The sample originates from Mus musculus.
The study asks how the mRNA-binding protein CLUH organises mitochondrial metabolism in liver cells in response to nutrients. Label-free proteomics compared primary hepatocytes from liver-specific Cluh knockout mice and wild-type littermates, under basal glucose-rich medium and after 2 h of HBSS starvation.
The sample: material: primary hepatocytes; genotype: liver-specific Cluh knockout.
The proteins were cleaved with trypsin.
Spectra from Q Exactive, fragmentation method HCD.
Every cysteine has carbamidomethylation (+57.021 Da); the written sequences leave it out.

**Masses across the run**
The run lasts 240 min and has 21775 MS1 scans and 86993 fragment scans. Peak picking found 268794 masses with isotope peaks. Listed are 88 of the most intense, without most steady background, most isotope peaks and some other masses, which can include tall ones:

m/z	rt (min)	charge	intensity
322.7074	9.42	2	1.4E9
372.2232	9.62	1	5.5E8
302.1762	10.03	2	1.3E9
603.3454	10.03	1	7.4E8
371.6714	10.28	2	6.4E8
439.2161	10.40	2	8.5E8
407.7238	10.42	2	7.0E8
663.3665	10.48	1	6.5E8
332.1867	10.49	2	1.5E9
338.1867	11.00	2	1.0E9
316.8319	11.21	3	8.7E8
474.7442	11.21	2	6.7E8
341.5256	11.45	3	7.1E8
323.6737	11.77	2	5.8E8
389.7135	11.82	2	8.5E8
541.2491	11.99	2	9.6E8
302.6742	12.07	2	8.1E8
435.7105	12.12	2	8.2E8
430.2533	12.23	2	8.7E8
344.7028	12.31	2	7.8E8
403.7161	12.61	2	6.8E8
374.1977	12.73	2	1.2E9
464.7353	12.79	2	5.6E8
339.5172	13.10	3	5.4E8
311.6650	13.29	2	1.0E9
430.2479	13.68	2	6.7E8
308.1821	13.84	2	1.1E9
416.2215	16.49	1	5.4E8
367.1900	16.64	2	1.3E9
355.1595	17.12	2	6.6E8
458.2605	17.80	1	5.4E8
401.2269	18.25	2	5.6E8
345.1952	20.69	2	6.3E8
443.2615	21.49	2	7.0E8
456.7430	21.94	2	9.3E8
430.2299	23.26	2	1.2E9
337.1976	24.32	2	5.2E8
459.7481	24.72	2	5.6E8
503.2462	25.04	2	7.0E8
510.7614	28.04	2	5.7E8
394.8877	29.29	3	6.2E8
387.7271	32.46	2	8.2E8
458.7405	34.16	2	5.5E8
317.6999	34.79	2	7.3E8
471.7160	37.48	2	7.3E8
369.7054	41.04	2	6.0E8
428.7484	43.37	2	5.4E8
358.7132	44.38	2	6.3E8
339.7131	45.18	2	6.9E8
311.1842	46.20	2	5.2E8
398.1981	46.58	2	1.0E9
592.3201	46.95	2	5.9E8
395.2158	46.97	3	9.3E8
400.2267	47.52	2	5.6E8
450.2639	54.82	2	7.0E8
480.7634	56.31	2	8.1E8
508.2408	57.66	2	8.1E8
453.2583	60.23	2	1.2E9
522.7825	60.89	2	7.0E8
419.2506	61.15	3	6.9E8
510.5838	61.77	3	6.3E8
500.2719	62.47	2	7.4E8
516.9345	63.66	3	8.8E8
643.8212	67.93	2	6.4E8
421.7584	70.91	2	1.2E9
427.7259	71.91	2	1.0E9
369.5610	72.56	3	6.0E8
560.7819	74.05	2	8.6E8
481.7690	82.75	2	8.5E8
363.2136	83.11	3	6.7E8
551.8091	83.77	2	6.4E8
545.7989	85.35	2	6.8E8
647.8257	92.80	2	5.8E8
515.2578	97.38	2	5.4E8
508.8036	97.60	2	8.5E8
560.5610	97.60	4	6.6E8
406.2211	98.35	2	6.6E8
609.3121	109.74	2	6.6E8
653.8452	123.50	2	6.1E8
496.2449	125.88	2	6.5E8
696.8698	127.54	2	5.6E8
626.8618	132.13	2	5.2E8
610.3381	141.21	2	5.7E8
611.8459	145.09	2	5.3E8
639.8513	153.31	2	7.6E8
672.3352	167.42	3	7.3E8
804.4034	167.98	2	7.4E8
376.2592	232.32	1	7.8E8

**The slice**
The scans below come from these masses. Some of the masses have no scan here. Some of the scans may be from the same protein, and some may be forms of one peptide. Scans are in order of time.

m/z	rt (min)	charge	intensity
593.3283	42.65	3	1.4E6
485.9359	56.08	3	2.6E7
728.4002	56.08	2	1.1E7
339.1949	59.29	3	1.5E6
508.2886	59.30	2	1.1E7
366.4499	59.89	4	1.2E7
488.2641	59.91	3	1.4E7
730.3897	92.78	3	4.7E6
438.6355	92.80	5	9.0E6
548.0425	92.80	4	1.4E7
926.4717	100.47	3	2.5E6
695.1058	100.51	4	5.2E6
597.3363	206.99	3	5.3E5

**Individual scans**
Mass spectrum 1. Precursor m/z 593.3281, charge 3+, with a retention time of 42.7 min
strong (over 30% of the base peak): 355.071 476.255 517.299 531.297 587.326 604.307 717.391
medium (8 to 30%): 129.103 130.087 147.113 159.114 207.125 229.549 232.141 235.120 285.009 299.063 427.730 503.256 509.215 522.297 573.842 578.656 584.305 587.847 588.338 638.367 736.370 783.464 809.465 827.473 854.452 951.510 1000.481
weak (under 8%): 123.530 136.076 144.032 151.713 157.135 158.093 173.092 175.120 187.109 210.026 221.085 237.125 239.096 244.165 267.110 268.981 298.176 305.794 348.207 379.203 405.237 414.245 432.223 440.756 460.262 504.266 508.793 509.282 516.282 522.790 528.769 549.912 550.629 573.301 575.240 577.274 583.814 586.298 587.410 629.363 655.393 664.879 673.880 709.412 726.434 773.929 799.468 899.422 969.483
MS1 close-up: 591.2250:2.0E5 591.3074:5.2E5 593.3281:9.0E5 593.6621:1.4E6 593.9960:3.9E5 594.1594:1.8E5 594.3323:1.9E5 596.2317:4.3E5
Matched peaks: 604.307 y6; 717.391 y7; 531.297 b10^2; 587.326 parent-18^3; 476.255 y9^2; 232.141 y2; 827.473 b8; 587.847 b11^2; 809.465 b8-18; 503.256 y5; 854.452 y8; 235.120 int PH; 427.730 y8^2; 951.510 y9; 638.367 b12^2; 207.125 int PH-28; 522.297 b10-18^2; 773.929 b15^2; 432.223 y4; 726.434 b7; 175.120 y1; 664.879 b13-18^2; 550.629 y16^3; 629.363 b12-18^2; 348.207 int PHI; 673.880 b13^2; 522.790 b10-17^2; 158.093 y1-17; 709.412 b14^2; 586.298 y6-18; 405.237 b8-18^2; 655.393 b6; 414.245 b3; 173.092 int AT
Candidates, best first:
* KREIAGATPHITAAEGR, 0.99
Source protein: MICOS complex subunit Mic60 (Immt, Q8CAQ8)

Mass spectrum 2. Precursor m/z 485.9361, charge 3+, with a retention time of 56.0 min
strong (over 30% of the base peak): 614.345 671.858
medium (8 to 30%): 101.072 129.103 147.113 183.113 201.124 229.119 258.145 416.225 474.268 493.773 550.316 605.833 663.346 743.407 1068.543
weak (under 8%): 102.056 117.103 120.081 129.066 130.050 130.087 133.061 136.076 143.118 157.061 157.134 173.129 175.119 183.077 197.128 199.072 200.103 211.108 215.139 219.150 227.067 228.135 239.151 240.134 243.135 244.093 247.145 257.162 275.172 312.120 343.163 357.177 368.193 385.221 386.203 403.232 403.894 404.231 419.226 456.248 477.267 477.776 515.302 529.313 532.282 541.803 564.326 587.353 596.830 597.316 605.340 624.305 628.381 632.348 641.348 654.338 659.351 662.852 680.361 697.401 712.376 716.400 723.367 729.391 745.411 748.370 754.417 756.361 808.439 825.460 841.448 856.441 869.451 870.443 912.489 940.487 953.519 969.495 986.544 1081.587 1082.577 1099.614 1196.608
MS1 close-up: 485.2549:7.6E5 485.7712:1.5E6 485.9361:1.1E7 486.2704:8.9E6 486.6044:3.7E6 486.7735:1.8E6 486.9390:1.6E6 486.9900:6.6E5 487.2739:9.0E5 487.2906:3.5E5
Matched peaks: 671.858 y11^2; 614.345 y10^2; 605.833 y10-17^2; 550.316 y9^2; 129.103 y1-18; 201.124 a2; 663.346 y11-17^2; 229.119 b2; 493.773 y8^2; 147.113 y1; 258.145 y2-17; 101.072 imm(Q); 474.268 y4; 130.087 y1-17; 244.093 int DQ; 275.172 y2; 257.162 y2-18; 869.451 b7; 605.340 y10-18^2; 662.852 y11-18^2; 386.203 y3-17; 228.135 int LN; 357.177 b3; 587.353 y5; 385.221 y3-18; 215.139 int EL-28; 102.056 imm(E); 541.803 y9-17^2; 200.103 int AQ; 243.135 int EL; 403.232 y3; 211.108 b2-18; 986.544 y8; 716.400 y6
Candidates, best first:
* IDQLNRELAQQK, 0.99
Source protein: MICOS complex subunit Mic60 (Immt, Q8CAQ8)

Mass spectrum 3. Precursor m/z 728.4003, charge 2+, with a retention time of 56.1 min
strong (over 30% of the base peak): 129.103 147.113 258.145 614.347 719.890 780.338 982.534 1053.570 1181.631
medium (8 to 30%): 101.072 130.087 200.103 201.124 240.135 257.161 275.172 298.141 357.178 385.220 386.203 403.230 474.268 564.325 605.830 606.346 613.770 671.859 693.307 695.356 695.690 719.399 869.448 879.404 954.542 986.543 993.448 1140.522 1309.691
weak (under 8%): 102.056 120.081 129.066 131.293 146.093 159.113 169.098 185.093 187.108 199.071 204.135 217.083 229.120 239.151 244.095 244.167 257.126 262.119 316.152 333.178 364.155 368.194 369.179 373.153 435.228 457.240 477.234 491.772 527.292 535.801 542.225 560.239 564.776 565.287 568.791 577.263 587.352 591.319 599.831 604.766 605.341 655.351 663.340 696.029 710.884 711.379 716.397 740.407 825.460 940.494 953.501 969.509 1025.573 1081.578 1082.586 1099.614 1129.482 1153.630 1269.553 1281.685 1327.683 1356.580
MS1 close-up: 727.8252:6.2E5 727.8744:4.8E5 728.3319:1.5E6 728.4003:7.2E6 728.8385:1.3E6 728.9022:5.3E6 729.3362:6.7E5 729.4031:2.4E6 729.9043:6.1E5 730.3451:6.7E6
Same neutral mass as scan 2, at another charge and at about the same time. Recurring here: that scan's y2, y3, y4, y5, y6, y8, y10^2 and y11^2.
Matched peaks: 614.347 y10^2; 1181.631 b10; 719.890 parent-17^2; 1053.570 b9; 129.103 y1-18; 147.113 y1; 258.145 y2-17; 982.534 b8; 275.172 y2; 1309.691 b11; 474.268 y4; 257.161 y2-18; 101.072 imm(Q); 671.859 y11^2; 605.830 y10-17^2; 130.087 y1-17; 357.178 b3; 869.448 b7; 201.124 a2; 386.203 y3-17; 385.220 y3-18; 403.230 y3; 954.542 a8; 719.399 parent-18^2; 986.543 y8; 200.103 int AQ; 435.228 b7^2; 587.352 y5; 655.351 b11^2; 1025.573 a9; 1153.630 a10; 257.126 int QQ; 229.120 b2; 969.509 y8-17; 605.341 y10-18^2; 102.056 imm(E); 527.292 b9^2; 591.319 b10^2; 491.772 b8^2; 1099.614 y9; 716.397 y6; 740.407 b6; 1082.586 y9-17; 663.340 y11-17^2; 244.095 int DQ; 457.240 y4-17
Candidates, best first:
* IDQLNRELAQQK, 0.99
Source protein: MICOS complex subunit Mic60 (Immt, Q8CAQ8)

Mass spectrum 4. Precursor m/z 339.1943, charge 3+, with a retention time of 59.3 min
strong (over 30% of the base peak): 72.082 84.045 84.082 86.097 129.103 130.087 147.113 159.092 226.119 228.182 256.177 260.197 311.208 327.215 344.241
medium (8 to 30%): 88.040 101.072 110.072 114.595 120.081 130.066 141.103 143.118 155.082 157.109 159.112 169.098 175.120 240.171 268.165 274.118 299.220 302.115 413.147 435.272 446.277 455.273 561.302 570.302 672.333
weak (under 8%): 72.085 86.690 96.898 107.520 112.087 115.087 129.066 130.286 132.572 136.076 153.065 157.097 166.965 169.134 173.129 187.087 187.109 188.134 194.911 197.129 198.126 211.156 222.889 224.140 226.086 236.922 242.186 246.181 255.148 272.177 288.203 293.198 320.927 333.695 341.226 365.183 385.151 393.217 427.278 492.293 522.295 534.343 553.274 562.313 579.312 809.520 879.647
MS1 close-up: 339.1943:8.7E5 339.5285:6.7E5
Matched peaks: 256.177 b2; 84.045 imm(Q-17); 86.097 imm(L/I); 129.103 y1-18; 147.113 y1; 327.215 b3; 72.082 imm(V); 84.082 imm(K-17); 130.087 y1-17; 228.182 a2; 260.197 y2; 159.092 imm(W); 672.333 y5-17; 101.072 imm(Q); 299.220 a3; 446.277 y3; 302.115 int DW; 561.302 y4; 455.273 b4; 88.040 imm(D); 570.302 b5; 274.118 int DW-28; 553.274 b5-17; 427.278 a4; 112.087 imm(R-17); 242.186 y2-18
Candidates, best first:
* RVAQDWLK, 0.99
Source protein: MICOS complex subunit Mic60 (Immt, Q8CAQ8)

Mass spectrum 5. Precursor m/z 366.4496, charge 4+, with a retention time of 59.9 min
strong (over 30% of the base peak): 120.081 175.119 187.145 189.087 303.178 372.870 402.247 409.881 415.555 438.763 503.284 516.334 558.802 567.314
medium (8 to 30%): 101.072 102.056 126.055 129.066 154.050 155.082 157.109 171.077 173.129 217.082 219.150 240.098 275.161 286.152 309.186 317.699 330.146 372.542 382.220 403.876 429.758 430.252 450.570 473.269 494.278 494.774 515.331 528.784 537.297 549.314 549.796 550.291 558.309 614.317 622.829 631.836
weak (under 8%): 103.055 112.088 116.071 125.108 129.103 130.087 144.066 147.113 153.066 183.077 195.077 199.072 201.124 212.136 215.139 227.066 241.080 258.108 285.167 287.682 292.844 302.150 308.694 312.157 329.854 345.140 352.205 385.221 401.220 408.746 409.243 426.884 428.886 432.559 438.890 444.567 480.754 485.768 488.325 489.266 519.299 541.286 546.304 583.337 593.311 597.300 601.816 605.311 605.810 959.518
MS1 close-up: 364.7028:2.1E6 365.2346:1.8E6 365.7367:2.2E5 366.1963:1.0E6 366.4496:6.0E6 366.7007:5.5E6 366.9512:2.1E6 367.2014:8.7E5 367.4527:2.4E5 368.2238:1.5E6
Matched peaks: 567.314 y8^2; 120.081 imm(F); 558.802 y8-17^2; 175.119 y1; 189.087 int SE-28; 503.284 y7^2; 438.763 y6^2; 317.699 y4^2; 494.774 y7-17^2; 217.082 int SE; 382.220 y5^2; 558.309 y8-18^2; 494.278 y7-18^2; 102.056 imm(E); 450.570 y10^3; 631.836 y9^2; 430.252 y6-17^2; 173.129 a2; 622.829 y9-18^2; 240.098 int EQ-18; 101.072 imm(Q); 157.109 y1-18; 429.758 y6-18^2; 309.186 y4-17^2; 201.124 b2; 199.072 int SE-18; 258.108 int EQ; 292.844 y6^3; 546.304 int LEFR; 312.157 b3-18; 212.136 y4^3; 112.088 imm(R-17); 345.140 int SEQ
Candidates, best first:
* LSEQELEFRRR, 0.99
Source protein: MICOS complex subunit Mic60 (Immt, Q8CAQ8)

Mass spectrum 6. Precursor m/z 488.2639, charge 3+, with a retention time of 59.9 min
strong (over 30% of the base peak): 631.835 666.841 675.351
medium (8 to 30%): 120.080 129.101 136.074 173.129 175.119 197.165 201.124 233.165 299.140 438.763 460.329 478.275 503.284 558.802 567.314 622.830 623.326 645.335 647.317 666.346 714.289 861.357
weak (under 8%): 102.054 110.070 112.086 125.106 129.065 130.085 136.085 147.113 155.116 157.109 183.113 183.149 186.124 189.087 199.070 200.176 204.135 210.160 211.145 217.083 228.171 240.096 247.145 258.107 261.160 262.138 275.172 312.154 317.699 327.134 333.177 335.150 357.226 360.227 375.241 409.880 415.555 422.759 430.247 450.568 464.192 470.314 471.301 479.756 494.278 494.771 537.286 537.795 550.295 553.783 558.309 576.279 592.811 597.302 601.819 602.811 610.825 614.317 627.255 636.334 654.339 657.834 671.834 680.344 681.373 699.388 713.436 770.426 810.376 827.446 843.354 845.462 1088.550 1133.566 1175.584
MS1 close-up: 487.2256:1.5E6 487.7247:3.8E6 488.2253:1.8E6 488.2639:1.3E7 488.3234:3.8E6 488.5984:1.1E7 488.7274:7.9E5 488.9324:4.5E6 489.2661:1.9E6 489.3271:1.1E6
The same neutral mass as scan 5, in a different charge state and at about the same time. Recurring here: scan 5's b2, y1, y4^2, y6^2, y7^2, y8^2, y9^2 and y10^3.
Matched peaks: 675.351 y10^2; 631.835 y9^2; 666.841 y10-17^2; 567.314 y8^2; 175.119 y1; 666.346 y10-18^2; 173.129 a2; 623.326 y9-17^2; 120.080 imm(F); 622.830 y9-18^2; 503.284 y7^2; 558.802 y8-17^2; 201.124 b2; 438.763 y6^2; 317.699 y4^2; 558.309 y8-18^2; 183.113 b2-18; 102.054 imm(E); 157.109 y1-18; 189.087 int SE-28; 217.083 int SE; 494.278 y7-18^2; 494.771 y7-17^2; 430.247 y6-17^2; 240.096 int EQ-18; 312.154 b3-18; 258.107 int EQ; 450.568 y10^3; 112.086 imm(R-17)
Candidates, best first:
* LSEQELEFRRR, 0.99
Source protein: MICOS complex subunit Mic60 (Immt, Q8CAQ8)
Likely interfering peptide: YYAGWADK, 2+, precursor 487.23. Ions: 147.113 y1; 262.138 y2; 327.134 b2; 333.177 y3; 576.279 y5; 647.317 y6; 810.376 y7

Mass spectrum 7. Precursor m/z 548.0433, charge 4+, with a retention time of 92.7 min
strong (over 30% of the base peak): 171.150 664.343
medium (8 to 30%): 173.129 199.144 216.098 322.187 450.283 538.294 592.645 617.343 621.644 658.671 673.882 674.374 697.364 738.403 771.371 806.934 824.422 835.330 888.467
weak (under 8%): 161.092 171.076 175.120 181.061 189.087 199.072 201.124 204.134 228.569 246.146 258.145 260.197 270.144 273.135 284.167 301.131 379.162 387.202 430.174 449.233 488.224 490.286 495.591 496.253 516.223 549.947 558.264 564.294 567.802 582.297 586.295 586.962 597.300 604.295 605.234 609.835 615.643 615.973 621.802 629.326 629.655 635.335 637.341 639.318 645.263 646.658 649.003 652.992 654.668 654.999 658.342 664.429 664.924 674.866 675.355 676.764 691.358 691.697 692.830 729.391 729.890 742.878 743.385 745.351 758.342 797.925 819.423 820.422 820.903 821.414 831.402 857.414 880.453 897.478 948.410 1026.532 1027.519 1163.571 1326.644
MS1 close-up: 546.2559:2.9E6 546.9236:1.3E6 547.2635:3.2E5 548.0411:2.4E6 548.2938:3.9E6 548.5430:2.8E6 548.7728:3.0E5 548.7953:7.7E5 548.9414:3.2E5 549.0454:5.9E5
Matched peaks: 664.343 y16^3; 171.150 a2; 450.283 y3; 806.934 y13^2; 738.403 y12^2; 888.467 y14^2; 216.098 int SQ; 697.364 y17^3; 673.882 y11^2; 592.645 y14^3; 538.294 y13^3; 199.144 b2; 617.343 y10^2; 301.131 int YH; 629.655 b16^3; 567.802 y9^2; 516.223 int SQYH; 379.162 int SQY; 819.423 y6-17; 729.890 y12-17^2; 635.335 y15^3; 273.135 int YH-28; 430.174 int YHE; 729.391 y12-18^2; 797.925 y13-18^2
Candidates, best first:
* VVSQYHELVVQARDDFRK, 0.99
Source protein: MICOS complex subunit Mic60 (Immt, Q8CAQ8)

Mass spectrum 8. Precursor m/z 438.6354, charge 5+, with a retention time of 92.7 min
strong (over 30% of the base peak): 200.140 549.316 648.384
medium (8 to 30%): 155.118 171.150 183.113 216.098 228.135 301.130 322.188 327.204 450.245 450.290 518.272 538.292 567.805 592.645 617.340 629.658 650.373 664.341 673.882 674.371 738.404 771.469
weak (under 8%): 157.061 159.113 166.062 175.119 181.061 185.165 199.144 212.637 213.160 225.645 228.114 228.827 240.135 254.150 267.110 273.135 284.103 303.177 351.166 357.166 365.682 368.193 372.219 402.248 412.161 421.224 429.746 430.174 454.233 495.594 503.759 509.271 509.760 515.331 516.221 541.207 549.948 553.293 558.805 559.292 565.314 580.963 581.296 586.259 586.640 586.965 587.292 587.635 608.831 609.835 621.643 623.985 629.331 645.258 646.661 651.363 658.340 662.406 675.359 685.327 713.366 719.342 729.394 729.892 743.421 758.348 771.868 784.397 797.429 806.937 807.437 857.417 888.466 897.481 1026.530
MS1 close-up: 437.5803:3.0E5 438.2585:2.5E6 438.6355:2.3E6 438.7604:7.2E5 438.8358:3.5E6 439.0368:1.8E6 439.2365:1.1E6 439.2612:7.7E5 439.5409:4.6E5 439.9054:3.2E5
The same neutral mass as scan 7, at another charge and at about the same time. The peaks in common include scan 7's y10^2, y11^2, y12^2, y13^2, y13^3, y14^2, y14^3 and y16^3.
Matched peaks: 171.150 a2; 738.404 y12^2; 567.805 y9^2; 664.341 y16^3; 518.272 y8^2; 327.204 int VVQ; 629.658 b16^3; 617.340 y10^2; 673.882 y11^2; 538.292 y13^3; 592.645 y14^3; 807.437 y13^2 iso1; 199.144 b2; 806.937 y13^2; 225.645 y3^2; 888.466 y14^2; 509.760 y8-17^2; 729.892 y12-17^2; 729.394 y12-18^2; 412.161 int YHE-18; 430.174 int YHE; 516.221 int SQYH; 559.292 b5-18; 565.314 y4; 608.831 y10-17^2; 509.271 y8-18^2; 558.805 y9-18^2
Candidates, best first:
* VVSQYHELVVQARDDFRK, 0.99
Source protein: MICOS complex subunit Mic60 (Immt, Q8CAQ8)

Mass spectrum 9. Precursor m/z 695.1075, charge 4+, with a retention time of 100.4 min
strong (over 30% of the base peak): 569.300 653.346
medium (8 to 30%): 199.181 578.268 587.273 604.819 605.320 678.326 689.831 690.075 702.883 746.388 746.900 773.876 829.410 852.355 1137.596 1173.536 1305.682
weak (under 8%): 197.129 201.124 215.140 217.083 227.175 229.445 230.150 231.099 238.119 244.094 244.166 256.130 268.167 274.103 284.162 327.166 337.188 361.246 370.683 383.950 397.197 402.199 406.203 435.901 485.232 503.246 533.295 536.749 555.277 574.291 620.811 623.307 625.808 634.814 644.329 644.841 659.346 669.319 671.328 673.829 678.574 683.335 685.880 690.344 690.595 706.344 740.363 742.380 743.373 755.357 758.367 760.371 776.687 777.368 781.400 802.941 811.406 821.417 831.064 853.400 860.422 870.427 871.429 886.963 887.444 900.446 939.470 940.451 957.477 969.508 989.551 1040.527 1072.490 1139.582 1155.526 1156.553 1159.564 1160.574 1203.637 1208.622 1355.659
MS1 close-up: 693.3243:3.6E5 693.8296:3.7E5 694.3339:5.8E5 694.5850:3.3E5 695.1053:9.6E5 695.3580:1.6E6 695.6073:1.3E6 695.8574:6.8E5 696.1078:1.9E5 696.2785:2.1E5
Matched peaks: 653.346 y12^2; 569.300 y10^2; 1305.682 y12; 1137.596 y10; 678.326 b15-18^2; 746.388 y14^2; 702.883 y13^2; 829.410 b9; 605.320 y5; 604.819 y11^2; 587.273 b13^2; 578.268 b13-18^2; 1173.536 b13; 503.246 b5; 1155.526 b13-18; 370.683 b8-18^2; 900.446 b10; 284.162 int SVP; 406.203 b9-18^2; 871.429 y7 iso1; 870.427 y7; 215.140 int TL; 435.901 y12^3; 671.328 b7; 274.103 int GDT; 742.380 y6; 758.367 b8; 969.508 y8; 536.749 b12^2; 634.814 b14-18^2; 1208.622 y11; 268.167 int VPA; 811.406 b9-18; 230.150 b2; 644.329 y12-18^2; 337.188 int PAPA; 201.124 int LS; 740.363 b8-18; 957.477 b11; 690.595 parent-18^4; 217.083 int DT; 939.470 y18^2; 244.094 int AGD; 853.400 y7-17; 1040.527 y9; 361.246 y3; 402.199 b4; 644.841 y12-17^2; 197.129 int VP; 238.119 int PAS-18; 1072.490 b12; 327.166 b7-18^2; 940.451 b11-17; 802.941 y15^2; 485.232 b5-18; 860.422 b19-18^2; 1355.659 b15-18; 256.130 int PAS
Candidates, best first:
* TKGDTPASAAGDTLSVPAPAVQHEDTIK, 0.99
Source protein: a variant or close relative of MICOS complex subunit Mic60 (Immt, Q8CAQ8)

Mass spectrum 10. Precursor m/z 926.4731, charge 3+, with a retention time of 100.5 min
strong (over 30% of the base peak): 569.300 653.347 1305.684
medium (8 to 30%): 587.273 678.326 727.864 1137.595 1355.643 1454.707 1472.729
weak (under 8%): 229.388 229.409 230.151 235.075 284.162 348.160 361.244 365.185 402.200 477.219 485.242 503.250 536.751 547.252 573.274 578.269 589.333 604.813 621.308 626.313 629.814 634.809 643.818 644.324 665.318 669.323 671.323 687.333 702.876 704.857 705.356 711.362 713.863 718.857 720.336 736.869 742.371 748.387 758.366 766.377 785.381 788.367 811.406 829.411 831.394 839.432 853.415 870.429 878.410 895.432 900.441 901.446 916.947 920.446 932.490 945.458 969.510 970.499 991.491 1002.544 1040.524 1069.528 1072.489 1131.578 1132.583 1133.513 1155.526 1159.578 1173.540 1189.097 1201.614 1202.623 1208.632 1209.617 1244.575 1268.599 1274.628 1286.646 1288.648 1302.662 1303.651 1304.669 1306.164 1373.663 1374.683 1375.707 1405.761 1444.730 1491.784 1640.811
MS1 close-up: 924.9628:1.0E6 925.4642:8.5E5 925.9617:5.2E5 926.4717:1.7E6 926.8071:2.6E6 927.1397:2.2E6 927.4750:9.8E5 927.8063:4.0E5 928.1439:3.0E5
Same neutral mass as scan 9, at another charge and at about the same time. Shared peaks include that scan's y9, y10, y10^2, y11, y11^2, y12, y12^2 and y13^2.
Matched peaks: 1305.684 y12; 653.347 y12^2; 569.300 y10^2; 1137.595 y10; 1472.729 b16; 678.326 b15-18^2; 1355.643 b15-18; 587.273 b13^2; 1454.707 b16-18; 727.864 b16-18^2; 503.250 b5; 687.333 b15^2; 1373.663 b15; 1208.632 y11; 829.411 b9; 742.371 y6; 634.809 b14-18^2; 1173.540 b13; 671.323 b7; 578.269 b13-18^2; 870.429 y7; 702.876 y13^2; 604.813 y11^2; 1072.489 b12; 1288.648 y12-17; 1491.784 y14; 901.446 b10 iso1; 1286.646 b14; 1274.628 y26^2; 900.441 b10; 402.200 b4; 969.510 y8; 230.151 b2; 644.324 b14^2 iso1; 1155.526 b13-18; 643.818 b14^2; 853.415 y7-17; 1640.811 b18; 736.869 b16^2; 758.366 b8; 361.244 y3; 1444.730 a16; 1040.524 y9; 811.406 b9-18; 485.242 b5-18; 1268.599 b14-18; 284.162 int SVP; 785.381 b17^2; 536.751 b12^2
Candidates, best first:
* TKGDTPASAAGDTLSVPAPAVQHEDTIK, 0.99
Source protein: a variant or close relative of MICOS complex subunit Mic60 (Immt, Q8CAQ8)

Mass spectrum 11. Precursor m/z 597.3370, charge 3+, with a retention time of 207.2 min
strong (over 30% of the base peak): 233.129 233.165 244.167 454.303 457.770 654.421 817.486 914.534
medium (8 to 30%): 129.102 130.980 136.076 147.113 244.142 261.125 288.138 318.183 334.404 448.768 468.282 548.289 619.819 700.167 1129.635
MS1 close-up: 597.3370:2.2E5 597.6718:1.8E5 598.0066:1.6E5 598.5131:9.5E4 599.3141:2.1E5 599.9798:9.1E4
Matched peaks: 914.534 y8; 457.770 y8^2; 244.167 y2; 454.303 y4; 654.421 y6; 233.129 int PY-28; 817.486 y7; 233.165 a2; 129.102 y1-18; 136.076 imm(Y); 448.768 y8-18^2; 548.289 b5; 147.113 y1; 318.183 b3; 1129.635 y11; 288.138 int GMV; 261.125 int PY
Candidates, best first:
* LFGMVLGSAPYTVPLPK, 0.99
Source protein: MICOS complex subunit Mic60 (Immt, Q8CAQ8)

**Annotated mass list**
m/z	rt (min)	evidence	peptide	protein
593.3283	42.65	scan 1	KREIAGATPHITAAEGR	Immt
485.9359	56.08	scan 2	IDQLNRELAQQK	Immt
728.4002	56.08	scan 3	IDQLNRELAQQK	Immt
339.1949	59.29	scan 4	RVAQDWLK	Immt
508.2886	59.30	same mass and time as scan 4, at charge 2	RVAQDWLK	Immt
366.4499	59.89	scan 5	LSEQELEFRRR	Immt
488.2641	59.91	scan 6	LSEQELEFRRR	Immt
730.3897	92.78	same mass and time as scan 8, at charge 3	VVSQYHELVVQARDDFRK	Immt
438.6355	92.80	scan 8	VVSQYHELVVQARDDFRK	Immt
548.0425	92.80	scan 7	VVSQYHELVVQARDDFRK	Immt
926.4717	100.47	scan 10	TKGDTPASAAGDTLSVPAPAVQHEDTIK	a variant or close relative of Immt
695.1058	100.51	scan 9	TKGDTPASAAGDTLSVPAPAVQHEDTIK	a variant or close relative of Immt
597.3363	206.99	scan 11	LFGMVLGSAPYTVPLPK	Immt

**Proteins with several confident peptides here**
- Scans 1, 2, 3, 4, 5, 6, 7, 8, 9, 10 and 11: 7 peptides of MICOS complex subunit Mic60 (Immt, Q8CAQ8) or of its close relatives.